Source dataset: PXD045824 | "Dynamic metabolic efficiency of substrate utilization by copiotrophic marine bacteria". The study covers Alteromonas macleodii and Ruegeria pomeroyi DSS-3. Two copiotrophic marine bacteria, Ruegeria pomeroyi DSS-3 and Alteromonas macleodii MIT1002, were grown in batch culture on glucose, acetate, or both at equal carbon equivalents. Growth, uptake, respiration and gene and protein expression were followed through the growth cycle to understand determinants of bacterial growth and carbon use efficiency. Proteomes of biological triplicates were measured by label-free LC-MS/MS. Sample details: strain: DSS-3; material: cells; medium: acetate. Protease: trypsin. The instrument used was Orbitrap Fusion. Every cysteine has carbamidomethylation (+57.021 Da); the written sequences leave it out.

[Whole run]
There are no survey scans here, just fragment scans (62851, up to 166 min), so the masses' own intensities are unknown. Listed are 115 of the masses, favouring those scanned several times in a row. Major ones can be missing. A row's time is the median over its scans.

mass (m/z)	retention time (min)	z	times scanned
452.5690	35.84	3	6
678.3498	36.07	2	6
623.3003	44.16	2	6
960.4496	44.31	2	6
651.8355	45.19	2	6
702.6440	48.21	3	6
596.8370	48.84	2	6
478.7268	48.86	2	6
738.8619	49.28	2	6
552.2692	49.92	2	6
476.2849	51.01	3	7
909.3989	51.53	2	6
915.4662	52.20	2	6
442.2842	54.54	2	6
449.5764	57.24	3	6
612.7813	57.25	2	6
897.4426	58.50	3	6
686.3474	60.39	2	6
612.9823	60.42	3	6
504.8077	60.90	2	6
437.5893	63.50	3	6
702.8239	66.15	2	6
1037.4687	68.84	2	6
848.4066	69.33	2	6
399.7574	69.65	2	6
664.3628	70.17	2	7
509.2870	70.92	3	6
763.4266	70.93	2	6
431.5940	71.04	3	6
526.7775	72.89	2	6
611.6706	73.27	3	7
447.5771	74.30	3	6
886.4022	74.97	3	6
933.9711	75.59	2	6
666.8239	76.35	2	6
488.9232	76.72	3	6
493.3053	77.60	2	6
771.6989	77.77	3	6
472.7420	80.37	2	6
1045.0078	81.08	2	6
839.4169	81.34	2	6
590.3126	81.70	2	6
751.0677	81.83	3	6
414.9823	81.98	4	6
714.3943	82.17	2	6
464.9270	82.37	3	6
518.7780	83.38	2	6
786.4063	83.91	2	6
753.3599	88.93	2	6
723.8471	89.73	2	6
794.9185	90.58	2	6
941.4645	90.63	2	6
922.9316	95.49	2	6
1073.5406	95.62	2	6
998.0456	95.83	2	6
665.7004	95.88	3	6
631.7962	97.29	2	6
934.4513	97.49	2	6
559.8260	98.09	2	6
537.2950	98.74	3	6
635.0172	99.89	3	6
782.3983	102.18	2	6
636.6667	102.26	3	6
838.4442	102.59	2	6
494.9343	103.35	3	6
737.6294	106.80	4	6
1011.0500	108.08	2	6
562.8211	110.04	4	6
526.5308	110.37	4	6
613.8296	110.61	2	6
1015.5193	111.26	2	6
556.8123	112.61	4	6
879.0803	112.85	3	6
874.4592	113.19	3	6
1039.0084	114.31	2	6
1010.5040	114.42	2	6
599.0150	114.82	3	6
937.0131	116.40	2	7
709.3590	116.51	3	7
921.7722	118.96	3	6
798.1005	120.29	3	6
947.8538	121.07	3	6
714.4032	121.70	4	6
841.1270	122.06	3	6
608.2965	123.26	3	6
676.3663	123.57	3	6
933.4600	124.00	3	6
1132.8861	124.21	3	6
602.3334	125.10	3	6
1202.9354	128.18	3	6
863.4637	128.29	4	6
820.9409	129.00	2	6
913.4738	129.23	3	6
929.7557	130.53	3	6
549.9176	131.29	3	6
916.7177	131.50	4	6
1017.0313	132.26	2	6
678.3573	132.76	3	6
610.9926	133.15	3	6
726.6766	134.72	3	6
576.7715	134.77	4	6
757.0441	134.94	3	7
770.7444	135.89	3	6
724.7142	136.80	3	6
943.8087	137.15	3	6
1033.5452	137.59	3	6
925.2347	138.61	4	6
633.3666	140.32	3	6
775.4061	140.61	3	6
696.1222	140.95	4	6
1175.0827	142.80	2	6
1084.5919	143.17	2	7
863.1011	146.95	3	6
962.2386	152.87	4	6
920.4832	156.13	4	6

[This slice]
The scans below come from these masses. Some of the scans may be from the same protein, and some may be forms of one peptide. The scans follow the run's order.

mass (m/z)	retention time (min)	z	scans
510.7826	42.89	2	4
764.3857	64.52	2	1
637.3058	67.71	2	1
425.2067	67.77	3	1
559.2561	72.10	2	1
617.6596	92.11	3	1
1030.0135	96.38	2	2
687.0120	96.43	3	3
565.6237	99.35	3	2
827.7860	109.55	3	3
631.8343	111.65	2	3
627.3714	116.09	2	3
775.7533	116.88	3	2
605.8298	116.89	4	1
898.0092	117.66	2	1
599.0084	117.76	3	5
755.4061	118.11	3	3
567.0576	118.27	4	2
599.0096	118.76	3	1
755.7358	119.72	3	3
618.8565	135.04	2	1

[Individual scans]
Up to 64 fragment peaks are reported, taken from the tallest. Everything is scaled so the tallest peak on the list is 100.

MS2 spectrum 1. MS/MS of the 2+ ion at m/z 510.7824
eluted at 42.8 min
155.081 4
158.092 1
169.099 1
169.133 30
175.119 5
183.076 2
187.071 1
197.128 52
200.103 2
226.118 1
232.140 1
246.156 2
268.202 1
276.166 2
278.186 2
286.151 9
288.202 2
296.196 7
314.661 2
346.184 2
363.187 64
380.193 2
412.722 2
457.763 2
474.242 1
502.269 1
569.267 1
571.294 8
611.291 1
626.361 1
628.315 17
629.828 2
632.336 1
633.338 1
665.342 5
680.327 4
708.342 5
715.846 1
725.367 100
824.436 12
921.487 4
Call: VPVPGPQNGR
Chance of being right: 99%
Close rivals: none
Annotated peaks: 175.119 = y1, 232.140 = y2, 346.184 = y3, 474.242 = y4, 571.294 = y5, 286.151 = y5^2+, 628.315 = y6, 314.661 = y6^2+, 725.367 = y7, 363.187 = y7^2+, 824.436 = y8, 412.722 = y8^2+, 921.487 = y9, 197.128 = b2, 296.196 = b3, 158.092 = y1-NH3, 611.291 = y6-NH3, 708.342 = y7-NH3, 278.186 = b3-H2O, 169.133 = a2, 268.202 = a3, 502.269 = precursor-NH3^2+, 155.081 = int. PG, 226.118 = int. PQ, 380.193 = int. PGPQ

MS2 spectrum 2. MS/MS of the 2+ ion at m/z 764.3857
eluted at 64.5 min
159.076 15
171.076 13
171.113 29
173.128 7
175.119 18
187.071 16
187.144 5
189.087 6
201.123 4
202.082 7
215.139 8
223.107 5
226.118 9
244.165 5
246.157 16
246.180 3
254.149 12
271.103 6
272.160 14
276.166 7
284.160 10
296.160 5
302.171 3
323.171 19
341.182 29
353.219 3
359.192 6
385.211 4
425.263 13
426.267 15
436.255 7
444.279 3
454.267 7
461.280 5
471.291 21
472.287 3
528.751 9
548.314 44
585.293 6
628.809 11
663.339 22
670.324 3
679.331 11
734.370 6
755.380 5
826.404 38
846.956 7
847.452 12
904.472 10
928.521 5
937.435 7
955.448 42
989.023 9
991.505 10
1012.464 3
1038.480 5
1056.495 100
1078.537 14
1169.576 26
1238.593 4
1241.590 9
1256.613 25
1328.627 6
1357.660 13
Call: GLTSLTEYDSGKTR
Chance of being right: 99%
Close rivals: none
Annotated peaks: 175.119 = y1, 276.166 = y2, 461.280 = y4, 548.314 = y5, 663.339 = y6, 826.404 = y7, 955.448 = y8, 1056.495 = y9, 528.751 = y9^2+, 1169.576 = y10, 585.293 = y10^2+, 1256.613 = y11, 628.809 = y11^2+, 1357.660 = y12, 679.331 = y12^2+, 171.113 = b2, 272.160 = b3, 359.192 = b4, 937.435 = y8-H2O, 1038.480 = y9-H2O, 1238.593 = y11-H2O, 670.324 = y12-H2O^2+, 254.149 = b3-H2O, 341.182 = b4-H2O, 454.267 = b5-H2O, 244.165 = a3, 755.380 = precursor-H2O^2+, 171.076 = int. TS-H2O, 173.128 = int. SL-CO, 187.144 = int. LT-CO, 189.087 = int. TS, 201.123 = int. SL, 215.139 = int. LT, 284.160 = int. LTS-H2O, 302.171 = int. LTS

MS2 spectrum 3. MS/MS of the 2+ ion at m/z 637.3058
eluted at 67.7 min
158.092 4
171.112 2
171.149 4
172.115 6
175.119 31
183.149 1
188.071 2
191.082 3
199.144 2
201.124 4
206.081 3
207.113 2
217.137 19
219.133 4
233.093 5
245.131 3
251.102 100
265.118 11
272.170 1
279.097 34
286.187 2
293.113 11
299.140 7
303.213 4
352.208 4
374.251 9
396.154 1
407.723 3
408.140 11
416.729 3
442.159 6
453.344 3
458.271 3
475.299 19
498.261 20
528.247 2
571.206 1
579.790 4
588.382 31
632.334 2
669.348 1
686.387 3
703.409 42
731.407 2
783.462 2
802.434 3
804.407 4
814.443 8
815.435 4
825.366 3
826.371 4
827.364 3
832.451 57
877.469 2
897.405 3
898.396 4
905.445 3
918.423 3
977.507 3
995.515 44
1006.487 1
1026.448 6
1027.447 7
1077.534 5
Call: DYYEDLTAKR
Chance of being right: 99%
Close rivals: none
Annotated peaks: 175.119 = y1, 303.213 = y2, 374.251 = y3, 475.299 = y4, 588.382 = y5, 703.409 = y6, 352.208 = y6^2+, 832.451 = y7, 416.729 = y7^2+, 995.515 = y8, 498.261 = y8^2+, 579.790 = y9^2+, 279.097 = b2, 442.159 = b3, 571.206 = b4, 158.092 = y1-NH3, 286.187 = y2-NH3, 458.271 = y4-NH3, 686.387 = y6-NH3, 814.443 = y7-H2O, 407.723 = y7-H2O^2+, 977.507 = y8-H2O, 251.102 = a2, 265.118 = int. YE-CO, 293.113 = int. YE, 408.140 = int. YED

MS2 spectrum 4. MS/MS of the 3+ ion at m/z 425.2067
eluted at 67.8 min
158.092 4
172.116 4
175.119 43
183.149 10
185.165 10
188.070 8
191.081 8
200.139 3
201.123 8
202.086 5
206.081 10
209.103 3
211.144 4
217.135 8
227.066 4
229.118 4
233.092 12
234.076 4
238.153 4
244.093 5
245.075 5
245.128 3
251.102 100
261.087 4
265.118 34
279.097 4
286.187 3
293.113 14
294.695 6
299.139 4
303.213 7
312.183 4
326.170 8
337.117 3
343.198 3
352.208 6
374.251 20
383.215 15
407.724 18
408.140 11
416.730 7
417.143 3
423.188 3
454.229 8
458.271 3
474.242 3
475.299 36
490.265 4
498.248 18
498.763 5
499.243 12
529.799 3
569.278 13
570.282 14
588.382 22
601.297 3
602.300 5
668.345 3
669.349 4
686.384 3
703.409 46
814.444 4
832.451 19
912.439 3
Same neutral mass as scan 3, at another charge and at about the same time. Recurring here: that scan's y2, y3, y4, y5, y6, y6^2+, y7 and y7^2+.
Call: DYYEDLTAKR
Chance of being right: 99%
Close rivals: none
Annotated peaks: 175.119 = y1, 303.213 = y2, 374.251 = y3, 475.299 = y4, 238.153 = y4^2+, 588.382 = y5, 294.695 = y5^2+, 703.409 = y6, 352.208 = y6^2+, 832.451 = y7, 416.730 = y7^2+, 279.097 = b2, 158.092 = y1-NH3, 286.187 = y2-NH3, 458.271 = y4-NH3, 686.384 = y6-NH3, 814.444 = y7-H2O, 407.724 = y7-H2O^2+, 261.087 = b2-H2O, 251.102 = a2, 200.139 = int. AK, 201.123 = int. DL-CO, 227.066 = int. ED-H2O, 229.118 = int. DL, 245.075 = int. ED, 265.118 = int. YE-CO, 293.113 = int. YE, 408.140 = int. YED

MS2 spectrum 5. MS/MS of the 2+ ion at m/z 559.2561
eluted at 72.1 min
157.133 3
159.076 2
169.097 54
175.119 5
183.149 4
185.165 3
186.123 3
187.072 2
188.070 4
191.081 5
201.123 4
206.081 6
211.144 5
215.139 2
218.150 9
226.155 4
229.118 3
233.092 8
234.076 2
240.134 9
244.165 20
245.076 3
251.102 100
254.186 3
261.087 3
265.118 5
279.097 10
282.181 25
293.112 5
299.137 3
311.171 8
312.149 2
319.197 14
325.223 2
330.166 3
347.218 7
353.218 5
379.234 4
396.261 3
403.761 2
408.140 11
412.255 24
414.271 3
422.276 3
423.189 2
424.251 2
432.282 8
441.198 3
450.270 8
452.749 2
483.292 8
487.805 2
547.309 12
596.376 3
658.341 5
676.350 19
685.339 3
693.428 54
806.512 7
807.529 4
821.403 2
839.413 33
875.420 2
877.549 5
Relative to scan 3, this peptide measures about 156.10 Da lighter. The peaks in common include that scan's b2. Moved by the same mass: scan 3's y3 to 218.150 (y2 here), y4 to 319.197 (y3 here), y5 to 432.282 (y4 here), y6 to 547.309 (y5 here), y7 to 676.350 (y6 here).
Call: DYYEDLTAK
Chance of being right: 99%
Close rivals: none
Annotated peaks: 218.150 = y2, 319.197 = y3, 432.282 = y4, 547.309 = y5, 676.350 = y6, 839.413 = y7, 279.097 = b2, 201.123 = y2-NH3, 414.271 = y4-H2O, 658.341 = y6-H2O, 330.166 = y6-NH3^2+, 821.403 = y7-H2O, 261.087 = b2-H2O, 251.102 = a2, 408.140 = int. YED
Probably mixed in: AAPALPLAPAPK/2 at m/z 558.84, with 240.134 = b3, 244.165 = y2, 311.171 = b4, 412.255 = y4, 483.292 = y5, 596.376 = y6, 693.428 = y7, 806.512 = y8, 877.549 = y9

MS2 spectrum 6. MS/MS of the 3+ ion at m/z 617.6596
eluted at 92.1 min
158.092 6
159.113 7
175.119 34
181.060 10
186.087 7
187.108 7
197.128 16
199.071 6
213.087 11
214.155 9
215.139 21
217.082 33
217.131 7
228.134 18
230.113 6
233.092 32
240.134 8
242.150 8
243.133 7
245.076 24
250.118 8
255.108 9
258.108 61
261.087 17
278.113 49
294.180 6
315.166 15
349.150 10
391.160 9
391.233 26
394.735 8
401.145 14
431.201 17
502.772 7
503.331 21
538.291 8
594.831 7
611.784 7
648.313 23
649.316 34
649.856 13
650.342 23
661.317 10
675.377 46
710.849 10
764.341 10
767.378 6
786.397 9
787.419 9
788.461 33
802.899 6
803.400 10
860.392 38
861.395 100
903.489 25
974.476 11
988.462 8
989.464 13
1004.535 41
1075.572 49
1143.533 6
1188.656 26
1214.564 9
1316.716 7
Call: YNASVQLATDIGDTVKR
Chance of being right: 99%
Close rivals: none
Annotated peaks: 175.119 = y1, 503.331 = y4, 675.377 = y6, 788.461 = y7, 394.735 = y7^2+, 903.489 = y8, 1004.535 = y9, 502.772 = y9^2+, 1075.572 = y10, 538.291 = y10^2+, 1188.656 = y11, 594.831 = y11^2+, 1316.716 = y12, 278.113 = b2, 349.150 = b3, 158.092 = y1-NH3, 649.856 = y12-H2O^2+, 650.342 = y12-NH3^2+, 261.087 = b2-NH3, 250.118 = a2, 315.166 = int. SVQ

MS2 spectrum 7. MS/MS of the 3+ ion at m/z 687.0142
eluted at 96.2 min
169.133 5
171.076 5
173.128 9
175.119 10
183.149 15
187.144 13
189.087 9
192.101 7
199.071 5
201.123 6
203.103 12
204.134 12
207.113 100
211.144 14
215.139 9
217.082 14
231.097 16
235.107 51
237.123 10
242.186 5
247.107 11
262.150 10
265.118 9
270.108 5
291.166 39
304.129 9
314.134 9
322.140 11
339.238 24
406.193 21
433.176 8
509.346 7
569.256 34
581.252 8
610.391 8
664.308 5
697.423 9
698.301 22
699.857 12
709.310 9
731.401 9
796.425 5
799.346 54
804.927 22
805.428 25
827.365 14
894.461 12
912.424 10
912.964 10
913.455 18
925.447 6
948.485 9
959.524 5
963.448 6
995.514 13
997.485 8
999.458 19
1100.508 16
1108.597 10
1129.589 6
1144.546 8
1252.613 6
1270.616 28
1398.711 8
Call: YASEPLKGLTSLTEYDSGK
Chance of being right: 99%
Close rivals: none
Annotated peaks: 204.134 = y2, 291.166 = y3, 406.193 = y4, 569.256 = y5, 698.301 = y6, 799.346 = y7, 912.424 = y8, 999.458 = y9, 1100.508 = y10, 1270.616 = y12, 1398.711 = y13, 699.857 = y13^2+, 804.927 = y15^2+, 912.964 = y17^2+, 948.485 = y18^2+, 235.107 = b2, 322.140 = b3, 959.524 = b9, 1252.613 = y12-H2O, 304.129 = b3-H2O, 433.176 = b4-H2O, 1129.589 = b11-H2O, 207.113 = a2, 171.076 = int. TS-H2O, 173.128 = int. SL-CO, 183.149 = int. PL-CO, 187.144 = int. LT-CO, 189.087 = int. TS, 199.071 = int. SE-H2O, 201.123 = int. SL, 203.103 = int. TE-CO, 211.144 = int. PL, 215.139 = int. LT, 217.082 = int. SE, 231.097 = int. TE, 242.186 = int. LK, 314.134 = int. SEP, 339.238 = int. PLK, 509.346 = int. PLKGL, 610.391 = int. PLKGLT, 805.428 = y15^2+ 13C

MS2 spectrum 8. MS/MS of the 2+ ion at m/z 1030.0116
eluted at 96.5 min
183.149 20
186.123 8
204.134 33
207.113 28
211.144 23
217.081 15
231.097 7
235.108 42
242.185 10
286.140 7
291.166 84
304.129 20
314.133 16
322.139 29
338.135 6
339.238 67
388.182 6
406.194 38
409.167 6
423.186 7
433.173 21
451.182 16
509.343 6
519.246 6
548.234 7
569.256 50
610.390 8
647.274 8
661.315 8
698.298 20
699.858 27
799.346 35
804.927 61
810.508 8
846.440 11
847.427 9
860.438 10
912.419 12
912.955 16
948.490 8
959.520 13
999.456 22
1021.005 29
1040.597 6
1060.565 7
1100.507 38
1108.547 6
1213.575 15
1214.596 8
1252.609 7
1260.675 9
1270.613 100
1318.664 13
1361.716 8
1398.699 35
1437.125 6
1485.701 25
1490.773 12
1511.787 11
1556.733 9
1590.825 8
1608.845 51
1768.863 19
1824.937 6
Same neutral mass as scan 7, at another charge and at about the same time. Recurring here: scan 7's y9, y10, y12, y13, y13^2+, y15^2+, y17^2+ and y18^2+.
Call: YASEPLKGLTSLTEYDSGK
Chance of being right: 99%
Close rivals: none
Annotated peaks: 204.134 = y2, 291.166 = y3, 406.194 = y4, 569.256 = y5, 698.298 = y6, 799.346 = y7, 912.419 = y8, 999.456 = y9, 1100.507 = y10, 1270.613 = y12, 1398.699 = y13, 699.858 = y13^2+, 1511.787 = y14, 1608.845 = y15, 804.927 = y15^2+, 1824.937 = y17, 912.955 = y17^2+, 948.490 = y18^2+, 235.108 = b2, 322.139 = b3, 451.182 = b4, 548.234 = b5, 661.315 = b6, 846.440 = b8, 959.520 = b9, 1060.565 = b10, 1260.675 = b12, 1361.716 = b13, 1490.773 = b14, 1768.863 = b16, 186.123 = y2-H2O, 388.182 = y4-H2O, 1252.609 = y12-H2O, 1590.825 = y15-H2O, 860.438 = y16-H2O^2+, 304.129 = b3-H2O, 433.173 = b4-H2O, 207.113 = a2, 423.186 = a4, 1021.005 = precursor-H2O^2+, 183.149 = int. PL-CO, 211.144 = int. PL, 217.081 = int. SE, 231.097 = int. TE, 242.185 = int. LK, 314.133 = int. SEP, 339.238 = int. PLK, 509.343 = int. PLKGL, 610.390 = int. PLKGLT

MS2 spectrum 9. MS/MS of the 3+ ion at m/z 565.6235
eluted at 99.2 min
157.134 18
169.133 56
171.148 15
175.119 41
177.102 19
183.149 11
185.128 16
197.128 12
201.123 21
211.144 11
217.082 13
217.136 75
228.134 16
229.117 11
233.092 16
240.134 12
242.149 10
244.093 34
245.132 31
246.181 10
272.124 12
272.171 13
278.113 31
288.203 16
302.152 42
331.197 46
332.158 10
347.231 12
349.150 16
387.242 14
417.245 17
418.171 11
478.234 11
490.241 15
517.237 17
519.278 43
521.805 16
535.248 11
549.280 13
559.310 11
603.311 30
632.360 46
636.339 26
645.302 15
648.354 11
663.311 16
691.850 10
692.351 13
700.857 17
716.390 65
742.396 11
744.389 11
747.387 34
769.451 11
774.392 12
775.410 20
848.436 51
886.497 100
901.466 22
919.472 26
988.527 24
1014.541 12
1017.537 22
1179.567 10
Compared with scan 6, this peptide measures about 156.11 Da lighter. Recurring here: that scan's b2 and b3. Shifted by that mass: scan 6's y4 to 347.231 (y3 here), y6 to 519.278 (y5 here), y7 to 632.360 (y6 here), y8 to 747.387 (y7 here), y9 to 848.436 (y8 here).
Call: YNASVQLATDIGDTVK
Chance of being right: 99%
Close rivals: none
Annotated peaks: 246.181 = y2, 347.231 = y3, 519.278 = y5, 632.360 = y6, 747.387 = y7, 848.436 = y8, 919.472 = y9, 278.113 = b2, 349.150 = b3, 535.248 = b5, 663.311 = b6, 901.466 = y9-H2O, 1014.541 = y10-H2O, 418.171 = b4-H2O, 517.237 = b5-H2O, 645.302 = b6-H2O
Probably mixed in: LAGADQIVGVDLNPDKVAMATR/4 at m/z 564.30, with 175.119 = y1, 185.128 = b2, 242.149 = b3, 549.280 = y5, 648.354 = y6, 988.527 = y9

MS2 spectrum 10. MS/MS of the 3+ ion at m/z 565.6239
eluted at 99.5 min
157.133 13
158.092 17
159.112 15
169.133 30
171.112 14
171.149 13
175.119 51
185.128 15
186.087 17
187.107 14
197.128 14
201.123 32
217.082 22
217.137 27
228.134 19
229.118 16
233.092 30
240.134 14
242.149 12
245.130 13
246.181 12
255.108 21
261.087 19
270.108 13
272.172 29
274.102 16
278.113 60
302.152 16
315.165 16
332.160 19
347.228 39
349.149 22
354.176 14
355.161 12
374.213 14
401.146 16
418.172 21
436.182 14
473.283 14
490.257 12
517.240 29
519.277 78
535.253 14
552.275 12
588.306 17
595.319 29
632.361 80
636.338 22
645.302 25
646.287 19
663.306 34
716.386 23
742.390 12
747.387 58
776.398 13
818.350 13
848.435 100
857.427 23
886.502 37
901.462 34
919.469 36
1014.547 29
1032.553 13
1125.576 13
The same precursor as scan 9 and at about the same time. The peaks in common include that scan's b6, y2, y3, y5, y6, y7, y8 and y9.
Call: YNASVQLATDIGDTVK
Chance of being right: 99%
Close rivals: none
Annotated peaks: 246.181 = y2, 347.228 = y3, 519.277 = y5, 632.361 = y6, 747.387 = y7, 848.435 = y8, 919.469 = y9, 1032.553 = y10, 278.113 = b2, 349.149 = b3, 436.182 = b4, 535.253 = b5, 663.306 = b6, 776.398 = b7, 901.462 = y9-H2O, 1014.547 = y10-H2O, 261.087 = b2-NH3, 418.172 = b4-H2O, 517.240 = b5-H2O, 645.302 = b6-H2O, 646.287 = b6-NH3, 157.133 = int. LA-CO, 158.092 = int. NA-CO, 159.112 = int. SV-CO, 171.112 = int. IG, 185.128 = int. LA, 186.087 = int. NA, 187.107 = int. SV, 201.123 = int. TV, 217.082 = int. TD, 228.134 = int. VQ, 229.118 = int. DI, 242.149 = int. QL, 274.102 = int. GDT, 315.165 = int. SVQ

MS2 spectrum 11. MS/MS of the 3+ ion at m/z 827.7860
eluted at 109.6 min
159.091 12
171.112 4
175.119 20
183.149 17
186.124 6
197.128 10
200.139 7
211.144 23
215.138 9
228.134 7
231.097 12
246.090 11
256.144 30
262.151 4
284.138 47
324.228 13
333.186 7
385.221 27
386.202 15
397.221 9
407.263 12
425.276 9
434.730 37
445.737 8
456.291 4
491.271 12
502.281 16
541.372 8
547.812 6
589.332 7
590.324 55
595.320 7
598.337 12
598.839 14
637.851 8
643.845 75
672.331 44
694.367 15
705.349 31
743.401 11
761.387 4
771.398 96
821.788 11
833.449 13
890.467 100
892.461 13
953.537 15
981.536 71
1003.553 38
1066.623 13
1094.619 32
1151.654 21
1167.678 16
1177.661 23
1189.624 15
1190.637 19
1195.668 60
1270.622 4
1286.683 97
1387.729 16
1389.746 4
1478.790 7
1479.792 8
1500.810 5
Call: RIDGTEVPLLTPWIGKDGTVASR
Chance of being right: 99%
Close rivals: none
Annotated peaks: 175.119 = y1, 262.151 = y2, 333.186 = y3, 590.324 = y6, 705.349 = y7, 833.449 = y8, 890.467 = y9, 445.737 = y9^2+, 1003.553 = y10, 502.281 = y10^2+, 1189.624 = y11, 595.320 = y11^2+, 1286.683 = y12, 643.845 = y12^2+, 1387.729 = y13, 694.367 = y13^2+, 1500.810 = y14, 385.221 = b3, 672.331 = b6, 771.398 = b7, 386.202 = b7^2+, 434.730 = b8^2+, 981.536 = b9, 491.271 = b9^2+, 1094.619 = b10, 547.812 = b10^2+, 1195.668 = b11, 598.337 = b11^2+, 1478.790 = b13, 1177.661 = b11-H2O, 589.332 = b11-H2O^2+, 637.851 = b12-H2O^2+, 743.401 = a7, 953.537 = a9, 1066.623 = a10, 1167.678 = a11, 821.788 = precursor-H2O^3+, 171.112 = int. IG, 183.149 = int. PL-CO, 186.124 = int. GK, 197.128 = int. VP, 211.144 = int. PL, 215.138 = int. LT, 231.097 = int. TE, 256.144 = int. PW-CO, 284.138 = int. PW, 324.228 = int. PLL, 397.221 = int. PWI, 425.276 = int. PLLT, 159.091 = immonium W, 598.839 = b11^2+ 13C, 1190.637 = y11 13C, 1479.792 = b13 13C

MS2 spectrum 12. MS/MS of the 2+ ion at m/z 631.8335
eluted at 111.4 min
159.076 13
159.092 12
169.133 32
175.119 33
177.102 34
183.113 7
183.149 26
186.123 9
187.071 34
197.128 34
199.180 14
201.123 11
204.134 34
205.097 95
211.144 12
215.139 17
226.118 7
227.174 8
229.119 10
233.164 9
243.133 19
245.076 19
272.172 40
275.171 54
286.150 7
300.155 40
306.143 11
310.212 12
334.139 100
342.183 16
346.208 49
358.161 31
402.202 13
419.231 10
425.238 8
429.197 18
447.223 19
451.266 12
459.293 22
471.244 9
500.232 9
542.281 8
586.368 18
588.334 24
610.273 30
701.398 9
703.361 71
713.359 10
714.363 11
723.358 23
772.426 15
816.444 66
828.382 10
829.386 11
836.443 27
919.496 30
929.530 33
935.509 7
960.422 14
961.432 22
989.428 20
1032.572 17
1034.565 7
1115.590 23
Call: FGELLDELAAGK
Chance of being right: 99%
Close rivals: none
Annotated peaks: 204.134 = y2, 275.171 = y3, 346.208 = y4, 459.293 = y5, 588.334 = y6, 703.361 = y7, 816.444 = y8, 929.530 = y9, 1115.590 = y11, 205.097 = b2, 334.139 = b3, 447.223 = b4, 186.123 = y2-H2O, 177.102 = a2, 306.143 = a3, 419.231 = a4, 159.076 = int. GE-CO, 187.071 = int. GE, 199.180 = int. LL-CO, 201.123 = int. LD-CO, 215.139 = int. EL-CO, 227.174 = int. LL, 229.119 = int. LD, 243.133 = int. EL, 245.076 = int. DE, 300.155 = int. GEL, 358.161 = int. LDE, 429.197 = int. DELA, 471.244 = int. ELLD

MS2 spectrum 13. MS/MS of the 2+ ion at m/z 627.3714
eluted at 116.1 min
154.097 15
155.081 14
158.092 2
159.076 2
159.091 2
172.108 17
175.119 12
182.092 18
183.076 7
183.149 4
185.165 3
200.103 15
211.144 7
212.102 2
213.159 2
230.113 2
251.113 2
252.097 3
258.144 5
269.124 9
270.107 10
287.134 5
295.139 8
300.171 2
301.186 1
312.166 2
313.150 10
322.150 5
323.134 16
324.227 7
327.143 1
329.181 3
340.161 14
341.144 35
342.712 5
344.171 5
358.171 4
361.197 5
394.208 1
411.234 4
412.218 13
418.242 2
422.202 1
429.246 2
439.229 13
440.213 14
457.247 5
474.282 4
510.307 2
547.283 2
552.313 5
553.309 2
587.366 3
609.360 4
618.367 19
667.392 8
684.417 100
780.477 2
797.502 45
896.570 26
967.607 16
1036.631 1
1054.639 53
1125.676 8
Call: QASAVIPLLWR
Chance of being right: 99%
Close rivals: none
Annotated peaks: 175.119 = y1, 361.197 = y2, 474.282 = y3, 587.366 = y4, 684.417 = y5, 342.712 = y5^2+, 797.502 = y6, 896.570 = y7, 967.607 = y8, 1054.639 = y9, 1125.676 = y10, 200.103 = b2, 287.134 = b3, 358.171 = b4, 158.092 = y1-NH3, 344.171 = y2-NH3, 667.392 = y5-NH3, 1036.631 = y9-H2O, 182.092 = b2-H2O, 183.076 = b2-NH3, 269.124 = b3-H2O, 270.107 = b3-NH3, 340.161 = b4-H2O, 341.144 = b4-NH3, 439.229 = b5-H2O, 440.213 = b5-NH3, 552.313 = b6-H2O, 172.108 = a2, 618.367 = precursor-H2O^2+, 159.076 = int. AS, 183.149 = int. IP-CO, 185.165 = int. VI-CO, 211.144 = int. IP, 212.102 = int. ASA-H2O, 213.159 = int. VI, 230.113 = int. ASA, 258.144 = int. SAV, 300.171 = int. LW, 324.227 = int. IPL, 329.181 = int. ASAV, 510.307 = int. PLLW, 159.091 = immonium W

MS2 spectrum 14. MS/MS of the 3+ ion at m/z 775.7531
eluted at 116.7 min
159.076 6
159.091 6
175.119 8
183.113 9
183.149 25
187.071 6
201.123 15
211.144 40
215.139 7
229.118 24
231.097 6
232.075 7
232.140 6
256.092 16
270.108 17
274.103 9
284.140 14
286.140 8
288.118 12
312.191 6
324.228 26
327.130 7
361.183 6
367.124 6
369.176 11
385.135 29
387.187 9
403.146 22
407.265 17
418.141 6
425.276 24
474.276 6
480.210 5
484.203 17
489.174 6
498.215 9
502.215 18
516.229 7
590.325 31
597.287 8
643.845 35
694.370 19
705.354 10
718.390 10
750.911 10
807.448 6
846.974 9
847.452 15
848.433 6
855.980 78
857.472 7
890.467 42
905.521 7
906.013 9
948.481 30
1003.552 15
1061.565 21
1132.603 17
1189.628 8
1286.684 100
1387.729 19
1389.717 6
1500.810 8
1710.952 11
Compared with scan 11, this peptide measures about 156.10 Da lighter. Shared peaks include that scan's y9, y10, y11, y12, y12^2+, y13, y13^2+ and y14. Moved by the same mass: scan 11's b3 to 229.118 (b2 here), b6 to 516.229 (b5 here).
Call: IDGTEVPLLTPWIGKDGTVASR
Chance of being right: 99%
Close rivals: none
Annotated peaks: 175.119 = y1, 590.325 = y6, 705.354 = y7, 890.467 = y9, 1003.552 = y10, 1189.628 = y11, 1286.684 = y12, 643.845 = y12^2+, 1387.729 = y13, 694.370 = y13^2+, 1500.810 = y14, 750.911 = y14^2+, 807.448 = y15^2+, 1710.952 = y16, 855.980 = y16^2+, 905.521 = y17^2+, 229.118 = b2, 286.140 = b3, 387.187 = b4, 516.229 = b5, 846.974 = y16-H2O^2+, 369.176 = b4-H2O, 498.215 = b5-H2O, 597.287 = b6-H2O, 201.123 = a2, 159.076 = int. GT, 183.149 = int. PL-CO, 211.144 = int. PL, 215.139 = int. LT, 231.097 = int. TE, 256.092 = int. DGT-H2O, 270.108 = int. GTE-H2O, 274.103 = int. DGT, 284.140 = int. PW, 288.118 = int. GTE, 312.191 = int. LTP, 324.228 = int. PLL, 403.146 = int. DGTE, 425.276 = int. PLLT, 159.091 = immonium W

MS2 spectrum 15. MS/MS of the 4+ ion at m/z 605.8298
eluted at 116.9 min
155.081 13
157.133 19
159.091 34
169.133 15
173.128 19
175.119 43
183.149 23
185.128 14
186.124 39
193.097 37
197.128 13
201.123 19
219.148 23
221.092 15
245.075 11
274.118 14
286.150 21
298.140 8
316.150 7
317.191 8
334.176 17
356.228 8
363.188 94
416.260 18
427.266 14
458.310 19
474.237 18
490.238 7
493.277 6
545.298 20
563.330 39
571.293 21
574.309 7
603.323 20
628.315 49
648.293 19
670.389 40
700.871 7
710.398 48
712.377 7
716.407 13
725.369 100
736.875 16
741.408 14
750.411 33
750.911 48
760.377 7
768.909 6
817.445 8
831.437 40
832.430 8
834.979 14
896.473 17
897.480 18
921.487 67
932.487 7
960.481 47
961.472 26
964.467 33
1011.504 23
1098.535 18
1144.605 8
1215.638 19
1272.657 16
Compared with scan 1, this peptide measures about 1399.74 Da heavier. Recurring here: scan 1's y1, y4, y5, y5^2+, y6, y7, y7^2+ and y9.
Call: RFGELLDELAAGKVPVPGPQNGR
Chance of being right: 99%
Close rivals: none
Annotated peaks: 175.119 = y1, 474.237 = y4, 571.293 = y5, 286.150 = y5^2+, 628.315 = y6, 725.369 = y7, 363.188 = y7^2+, 921.487 = y9, 490.238 = b4, 603.323 = b5, 716.407 = b6, 831.437 = b7, 960.481 = b8, 1144.605 = b10, 1215.638 = b11, 1272.657 = b12, 700.871 = b13^2+, 750.411 = b14^2+, 741.408 = b14-H2O^2+, 932.487 = a8, 155.081 = int. PG, 157.133 = int. LA-CO, 169.133 = int. VP-CO, 185.128 = int. LA, 186.124 = int. GK, 197.128 = int. VP, 245.075 = int. DE, 356.228 = int. AGKV, 750.911 = b14^2+ 13C

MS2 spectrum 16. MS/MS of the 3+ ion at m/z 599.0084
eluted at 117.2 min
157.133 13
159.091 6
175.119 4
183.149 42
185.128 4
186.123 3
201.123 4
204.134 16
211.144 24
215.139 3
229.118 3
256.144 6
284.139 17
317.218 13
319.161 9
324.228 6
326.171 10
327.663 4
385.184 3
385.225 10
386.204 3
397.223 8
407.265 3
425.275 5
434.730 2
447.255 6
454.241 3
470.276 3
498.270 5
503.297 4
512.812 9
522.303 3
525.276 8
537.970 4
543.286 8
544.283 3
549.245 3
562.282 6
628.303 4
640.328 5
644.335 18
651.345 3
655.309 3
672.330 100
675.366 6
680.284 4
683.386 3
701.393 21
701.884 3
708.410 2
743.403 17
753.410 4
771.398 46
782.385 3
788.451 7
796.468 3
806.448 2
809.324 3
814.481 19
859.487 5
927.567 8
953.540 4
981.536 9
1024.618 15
Compared with scan 11, the neutral mass is about 686.33 Da lighter. Recurring here: that scan's b6, b7, b7^2+, b8^2+ and b9. Moved by the same mass: that scan's y9 to 204.134 (y2 here), y10 to 317.218 (y3 here), y11 to 503.297 (y4 here), y13 to 701.393 (y6 here), y14 to 814.481 (y7 here).
Call: RIDGTEVPLLTPWIGK
Chance of being right: 99%
Close rivals: none
Annotated peaks: 204.134 = y2, 317.218 = y3, 503.297 = y4, 701.393 = y6, 814.481 = y7, 927.567 = y8, 1024.618 = y9, 512.812 = y9^2+, 543.286 = b5, 672.330 = b6, 771.398 = b7, 386.204 = b7^2+, 434.730 = b8^2+, 981.536 = b9, 186.123 = y2-H2O, 683.386 = y6-H2O, 796.468 = y7-H2O, 525.276 = b5-H2O, 655.309 = b6-NH3, 327.663 = b6-H2O^2+, 644.335 = a6, 743.403 = a7, 953.540 = a9, 183.149 = int. PL-CO, 201.123 = int. ID-CO, 211.144 = int. PL, 215.139 = int. LT, 229.118 = int. ID, 256.144 = int. PW-CO, 284.139 = int. PW, 324.228 = int. PLL, 326.171 = int. EVP, 385.184 = int. TPW, 397.223 = int. PWI, 425.275 = int. PLLT, 454.241 = int. PWIG, 498.270 = int. LTPW, 708.410 = int. PLLTPW, 159.091 = immonium W

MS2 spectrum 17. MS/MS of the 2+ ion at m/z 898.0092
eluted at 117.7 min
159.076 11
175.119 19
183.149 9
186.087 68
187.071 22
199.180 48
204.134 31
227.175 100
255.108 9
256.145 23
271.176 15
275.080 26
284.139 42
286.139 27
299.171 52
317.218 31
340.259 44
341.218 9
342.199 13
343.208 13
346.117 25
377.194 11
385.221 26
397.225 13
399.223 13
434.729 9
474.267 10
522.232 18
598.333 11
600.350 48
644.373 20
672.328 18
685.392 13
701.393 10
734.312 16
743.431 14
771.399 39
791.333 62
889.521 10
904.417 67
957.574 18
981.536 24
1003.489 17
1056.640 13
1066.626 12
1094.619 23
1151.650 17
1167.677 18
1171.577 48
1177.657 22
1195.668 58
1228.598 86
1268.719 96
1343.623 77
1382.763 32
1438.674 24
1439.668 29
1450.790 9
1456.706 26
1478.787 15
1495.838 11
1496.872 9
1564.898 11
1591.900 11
The same neutral mass as scan 16, in a different charge state and at about the same time. Shared peaks include scan 16's b6, b7, b8^2+, b9, y2, y3 and y6.
Call: RIDGTEVPLLTPWIGK
Chance of being right: 99%
Close rivals: none
Annotated peaks: 204.134 = y2, 317.218 = y3, 600.350 = y5, 701.393 = y6, 385.221 = b3, 672.328 = b6, 771.399 = b7, 434.729 = b8^2+, 981.536 = b9, 1094.619 = b10, 1195.668 = b11, 598.333 = b11^2+, 1478.787 = b13, 1177.657 = b11-H2O, 1066.626 = a10, 1167.677 = a11, 286.139 = int. IDG, 397.225 = int. PWI
Probably mixed in: ANILNPDVTLVGIGIER/2 at m/z 897.51, with 175.119 = y1, 186.087 = b2, 299.171 = b3, 474.267 = y4, 644.373 = y6, 957.574 = y9, 1056.640 = y10, 1268.719 = y12, 1382.763 = y13, 1495.838 = y14

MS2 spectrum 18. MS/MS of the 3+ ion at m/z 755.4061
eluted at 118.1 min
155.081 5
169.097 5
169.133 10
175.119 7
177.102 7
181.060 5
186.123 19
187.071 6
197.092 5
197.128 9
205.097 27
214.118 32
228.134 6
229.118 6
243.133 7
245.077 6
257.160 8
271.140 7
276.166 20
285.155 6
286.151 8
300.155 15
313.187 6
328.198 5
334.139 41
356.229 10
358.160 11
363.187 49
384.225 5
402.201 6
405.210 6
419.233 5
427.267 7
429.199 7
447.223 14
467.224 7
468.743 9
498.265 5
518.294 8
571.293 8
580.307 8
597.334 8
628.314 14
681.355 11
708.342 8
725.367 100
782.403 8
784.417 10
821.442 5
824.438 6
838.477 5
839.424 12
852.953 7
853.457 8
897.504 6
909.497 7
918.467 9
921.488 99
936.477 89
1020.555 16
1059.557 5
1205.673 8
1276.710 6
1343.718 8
Relative to scan 15, the neutral mass is about 156.09 Da lighter. The peaks in common include scan 15's y1, y5, y5^2+, y6, y7, y7^2+ and y9. Moved by the same mass: that scan's b4 to 334.139 (b3 here), b5 to 447.223 (b4 here).
Call: FGELLDELAAGKVPVPGPQNGR
Chance of being right: 99%
Close rivals: none
Annotated peaks: 175.119 = y1, 571.293 = y5, 286.151 = y5^2+, 628.314 = y6, 725.367 = y7, 363.187 = y7^2+, 824.438 = y8, 921.488 = y9, 1020.555 = y10, 1205.673 = y12, 1276.710 = y13, 852.953 = y17^2+, 909.497 = y18^2+, 205.097 = b2, 334.139 = b3, 447.223 = b4, 1343.718 = b13, 708.342 = y7-NH3, 177.102 = a2, 155.081 = int. PG, 169.133 = int. VP-CO, 186.123 = int. GK, 187.071 = int. GE, 197.128 = int. VP, 229.118 = int. LD, 243.133 = int. EL, 245.077 = int. DE, 257.160 = int. AGK, 300.155 = int. GEL, 328.198 = int. AAGK, 356.229 = int. AGKV, 358.160 = int. LDE, 429.199 = int. DELA, 853.457 = y17^2+ 13C
Probably mixed in: VNVGNIIGAVENM[Oxidation]PGTYLETR/3 at m/z 755.05, with 214.118 = b2, 276.166 = y2, 313.187 = b3, 405.210 = y3, 518.294 = y4, 597.334 = b6, 681.355 = y5, 782.403 = y6, 838.477 = b9, 839.424 = y7, 936.477 = y8

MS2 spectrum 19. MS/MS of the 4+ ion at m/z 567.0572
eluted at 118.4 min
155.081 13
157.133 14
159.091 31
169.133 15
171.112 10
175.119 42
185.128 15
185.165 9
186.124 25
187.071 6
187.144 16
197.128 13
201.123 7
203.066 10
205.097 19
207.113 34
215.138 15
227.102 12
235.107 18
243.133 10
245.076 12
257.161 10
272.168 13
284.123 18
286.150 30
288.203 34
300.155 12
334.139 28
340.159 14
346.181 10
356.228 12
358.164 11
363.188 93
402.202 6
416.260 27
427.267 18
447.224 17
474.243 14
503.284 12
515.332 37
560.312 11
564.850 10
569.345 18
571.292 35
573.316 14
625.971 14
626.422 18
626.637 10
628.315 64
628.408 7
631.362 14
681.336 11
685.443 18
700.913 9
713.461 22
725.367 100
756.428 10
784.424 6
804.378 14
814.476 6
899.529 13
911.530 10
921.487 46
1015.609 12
Call: FGELLDELAAGKVPVPGPQNGR picked at isotope +1
Chance of being right: 99%
Close rivals: none
Annotated peaks: 175.119 = y1, 346.181 = y3, 474.243 = y4, 571.292 = y5, 286.150 = y5^2+, 628.315 = y6, 725.367 = y7, 363.188 = y7^2+, 921.487 = y9, 205.097 = b2, 334.139 = b3, 447.224 = b4, 560.312 = b5, 804.378 = b7, 155.081 = int. PG, 157.133 = int. LA-CO, 169.133 = int. VP-CO, 185.128 = int. LA, 186.124 = int. GK, 187.071 = int. GE, 197.128 = int. VP, 215.138 = int. EL-CO, 243.133 = int. EL, 245.076 = int. DE, 257.161 = int. AGK, 300.155 = int. GEL, 340.159 = int. PQN, 356.228 = int. AGKV

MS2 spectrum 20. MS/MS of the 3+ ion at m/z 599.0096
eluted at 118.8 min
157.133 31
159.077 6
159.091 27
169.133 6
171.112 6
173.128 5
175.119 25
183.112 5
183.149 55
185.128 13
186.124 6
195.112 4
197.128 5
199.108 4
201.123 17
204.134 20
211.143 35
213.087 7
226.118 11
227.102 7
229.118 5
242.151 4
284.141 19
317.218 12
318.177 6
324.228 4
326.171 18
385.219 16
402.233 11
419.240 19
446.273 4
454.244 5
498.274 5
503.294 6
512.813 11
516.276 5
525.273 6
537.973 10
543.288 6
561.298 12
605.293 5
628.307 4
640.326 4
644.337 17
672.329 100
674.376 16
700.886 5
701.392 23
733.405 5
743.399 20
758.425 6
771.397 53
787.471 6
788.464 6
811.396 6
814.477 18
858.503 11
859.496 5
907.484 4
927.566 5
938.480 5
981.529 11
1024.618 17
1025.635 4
The same neutral mass as scan 17, at another charge. Recurring here: scan 17's b3, b6, b7, b9, y2, y3 and y6.
Call: RIDGTEVPLLTPWIGK
Chance of being right: 99%
Close rivals: none
Annotated peaks: 204.134 = y2, 317.218 = y3, 503.294 = y4, 701.392 = y6, 814.477 = y7, 927.566 = y8, 1024.618 = y9, 512.813 = y9^2+, 385.219 = b3, 543.288 = b5, 672.329 = b6, 771.397 = b7, 981.529 = b9, 186.124 = y2-H2O, 525.273 = b5-H2O, 644.337 = a6, 743.399 = a7, 324.228 = int. PLL, 326.171 = int. EVP, 454.244 = int. PWIG, 498.274 = int. LTPW, 159.091 = immonium W

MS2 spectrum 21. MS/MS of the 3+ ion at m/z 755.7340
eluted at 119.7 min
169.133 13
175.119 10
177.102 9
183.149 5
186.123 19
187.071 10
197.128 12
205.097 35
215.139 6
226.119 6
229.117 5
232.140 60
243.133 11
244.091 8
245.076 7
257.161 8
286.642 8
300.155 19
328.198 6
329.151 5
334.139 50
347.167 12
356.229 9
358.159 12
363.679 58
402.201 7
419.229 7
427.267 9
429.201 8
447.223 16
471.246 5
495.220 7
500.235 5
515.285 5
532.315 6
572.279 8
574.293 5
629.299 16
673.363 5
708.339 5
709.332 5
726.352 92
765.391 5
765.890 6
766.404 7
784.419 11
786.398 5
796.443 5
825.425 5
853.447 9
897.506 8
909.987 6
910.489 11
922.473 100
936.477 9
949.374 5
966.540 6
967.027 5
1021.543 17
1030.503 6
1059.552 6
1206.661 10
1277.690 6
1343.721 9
Against scan 18, this peptide measures about 0.98 Da heavier. The peaks in common include that scan's b2, b3, b4, b13 and y1. Moved by the same mass, divided by the ion's charge: that scan's y5 to 572.279, y5^2+ to 286.642, y6 to 629.299, y7 to 726.352, y7^2+ to 363.679.
Call: FGELLDELAAGKVPVPGPQN[Deamidated]GR
Chance of being right: 99%
Close rivals: none
Annotated peaks: 175.119 = y1, 232.140 = y2, 347.167 = y3, 572.279 = y5, 286.642 = y5^2+, 629.299 = y6, 726.352 = y7, 363.679 = y7^2+, 825.425 = y8, 922.473 = y9, 1021.543 = y10, 1206.661 = y12, 1277.690 = y13, 853.447 = y17^2+, 909.987 = y18^2+, 205.097 = b2, 334.139 = b3, 447.223 = b4, 1343.721 = b13, 709.332 = y7-NH3, 177.102 = a2, 419.229 = a4, 169.133 = int. VP-CO, 186.123 = int. GK, 187.071 = int. GE, 197.128 = int. VP, 215.139 = int. EL-CO, 226.119 = int. PQ, 229.117 = int. LD, 243.133 = int. EL, 244.091 = int. QN[Deamidated], 245.076 = int. DE, 257.161 = int. AGK, 300.155 = int. GEL, 328.198 = int. AAGK, 356.229 = int. AGKV, 358.159 = int. LDE, 429.201 = int. DELA, 471.246 = int. ELLD, 495.220 = int. PGPQN[Deamidated], 910.489 = y18^2+ 13C

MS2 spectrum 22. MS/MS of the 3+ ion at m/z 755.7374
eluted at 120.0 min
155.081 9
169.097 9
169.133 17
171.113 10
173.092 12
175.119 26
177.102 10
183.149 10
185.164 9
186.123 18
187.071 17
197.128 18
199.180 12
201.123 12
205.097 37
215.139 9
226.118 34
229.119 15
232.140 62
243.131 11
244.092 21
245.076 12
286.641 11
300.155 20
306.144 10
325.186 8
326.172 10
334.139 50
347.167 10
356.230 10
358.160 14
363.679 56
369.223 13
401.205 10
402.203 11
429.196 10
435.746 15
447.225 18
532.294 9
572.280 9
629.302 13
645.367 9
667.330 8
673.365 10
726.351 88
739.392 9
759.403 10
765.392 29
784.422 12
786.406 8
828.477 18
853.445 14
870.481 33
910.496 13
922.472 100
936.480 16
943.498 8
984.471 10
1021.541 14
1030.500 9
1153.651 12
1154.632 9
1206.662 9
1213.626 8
The same precursor as scan 21 and at about the same time. Recurring here: that scan's y5^2+, y6, y7, y7^2+, y9, y10, y12 and y17^2+.
Call: FGELLDELAAGKVPVPGPQN[Deamidated]GR
Chance of being right: 99%
Close rivals: none
Annotated peaks: 175.119 = y1, 232.140 = y2, 347.167 = y3, 572.280 = y5, 286.641 = y5^2+, 629.302 = y6, 726.351 = y7, 363.679 = y7^2+, 922.472 = y9, 1021.541 = y10, 1206.662 = y12, 853.445 = y17^2+, 205.097 = b2, 334.139 = b3, 447.225 = b4, 177.102 = a2, 306.144 = a3, 155.081 = int. PG, 169.133 = int. VP-CO, 186.123 = int. GK, 187.071 = int. GE, 197.128 = int. VP, 201.123 = int. LD-CO, 215.139 = int. EL-CO, 226.118 = int. PQ, 229.119 = int. LD, 243.131 = int. EL, 244.092 = int. QN[Deamidated], 245.076 = int. DE, 300.155 = int. GEL, 356.230 = int. AGKV, 358.160 = int. LDE, 429.196 = int. DELA

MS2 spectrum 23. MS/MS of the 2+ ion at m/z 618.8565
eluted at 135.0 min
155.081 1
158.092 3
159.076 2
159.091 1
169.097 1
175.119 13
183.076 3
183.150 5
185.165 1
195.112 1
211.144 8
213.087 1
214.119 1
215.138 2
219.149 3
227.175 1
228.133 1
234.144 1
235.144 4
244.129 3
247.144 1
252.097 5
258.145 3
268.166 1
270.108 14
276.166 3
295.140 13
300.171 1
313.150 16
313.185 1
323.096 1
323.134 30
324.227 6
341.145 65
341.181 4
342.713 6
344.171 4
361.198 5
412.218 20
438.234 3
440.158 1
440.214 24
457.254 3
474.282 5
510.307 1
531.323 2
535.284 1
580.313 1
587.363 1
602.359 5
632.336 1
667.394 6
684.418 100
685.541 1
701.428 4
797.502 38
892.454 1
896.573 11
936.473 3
Compared with scan 13, the neutral mass is about 17.03 Da lighter. The peaks in common include that scan's y1, y2, y3, y4, y5, y5^2+, y6 and y7. Shifted by that mass: scan 13's b2 to 183.076, b3 to 270.108, b4 to 341.145.
Call: [Gln->pyro-Glu]-QASAVIPLLWR
Chance of being right: 99%
Close rivals: none
Annotated peaks: 175.119 = y1, 361.198 = y2, 474.282 = y3, 587.363 = y4, 684.418 = y5, 342.713 = y5^2+, 797.502 = y6, 896.573 = y7, 183.076 = b2, 270.108 = b3, 341.145 = b4, 440.214 = b5, 158.092 = y1-NH3, 344.171 = y2-NH3, 457.254 = y3-NH3, 667.394 = y5-NH3, 252.097 = b3-H2O, 323.134 = b4-H2O, 535.284 = b6-H2O, 632.336 = b7-H2O, 155.081 = a2, 313.150 = a4, 412.218 = a5, 159.076 = int. AS, 183.150 = int. IP-CO, 211.144 = int. IP, 227.175 = int. LL, 258.145 = int. SAV, 300.171 = int. LW, 324.227 = int. IPL, 510.307 = int. PLLW, 159.091 = immonium W

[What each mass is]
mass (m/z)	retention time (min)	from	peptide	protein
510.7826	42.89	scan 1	VPVPGPQNGR	nuoE
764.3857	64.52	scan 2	GLTSLTEYDSGKTR	nuoE
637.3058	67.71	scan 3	DYYEDLTAKR	nuoE
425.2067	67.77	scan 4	DYYEDLTAKR	nuoE
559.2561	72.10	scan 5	DYYEDLTAK	nuoE
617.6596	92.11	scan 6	YNASVQLATDIGDTVKR	nuoE
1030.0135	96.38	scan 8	YASEPLKGLTSLTEYDSGK	nuoE
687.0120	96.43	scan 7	YASEPLKGLTSLTEYDSGK	nuoE
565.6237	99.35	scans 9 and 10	YNASVQLATDIGDTVK	nuoE
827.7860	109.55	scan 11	RIDGTEVPLLTPWIGKDGTVASR	nuoE
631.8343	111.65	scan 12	FGELLDELAAGK	nuoE
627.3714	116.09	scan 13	QASAVIPLLWR	nuoE
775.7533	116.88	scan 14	IDGTEVPLLTPWIGKDGTVASR	nuoE
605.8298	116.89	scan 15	RFGELLDELAAGKVPVPGPQNGR	nuoE
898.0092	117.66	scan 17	RIDGTEVPLLTPWIGK	nuoE
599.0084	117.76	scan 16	RIDGTEVPLLTPWIGK	nuoE
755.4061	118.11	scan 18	FGELLDELAAGKVPVPGPQNGR	nuoE
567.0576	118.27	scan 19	FGELLDELAAGKVPVPGPQNGR picked at isotope +1	nuoE
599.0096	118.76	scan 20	RIDGTEVPLLTPWIGK	nuoE
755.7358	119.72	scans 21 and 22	FGELLDELAAGKVPVPGPQN[Deamidated]GR	nuoE
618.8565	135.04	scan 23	[Gln->pyro-Glu]-QASAVIPLLWR	nuoE

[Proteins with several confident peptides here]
- Scans 1, 2, 3, 4, 5, 6, 7, 8, 9, 10, 11, 12, 13, 14, 15, 16, 17, 18, 19, 20, 21, 22 and 23: 14 peptides of NADH:ubiquinone oxidoreductase 41 kD complex I subunit (nuoE, Q5LPR9). These scans cover residues 35-45 and 152-243 of its 414 residues.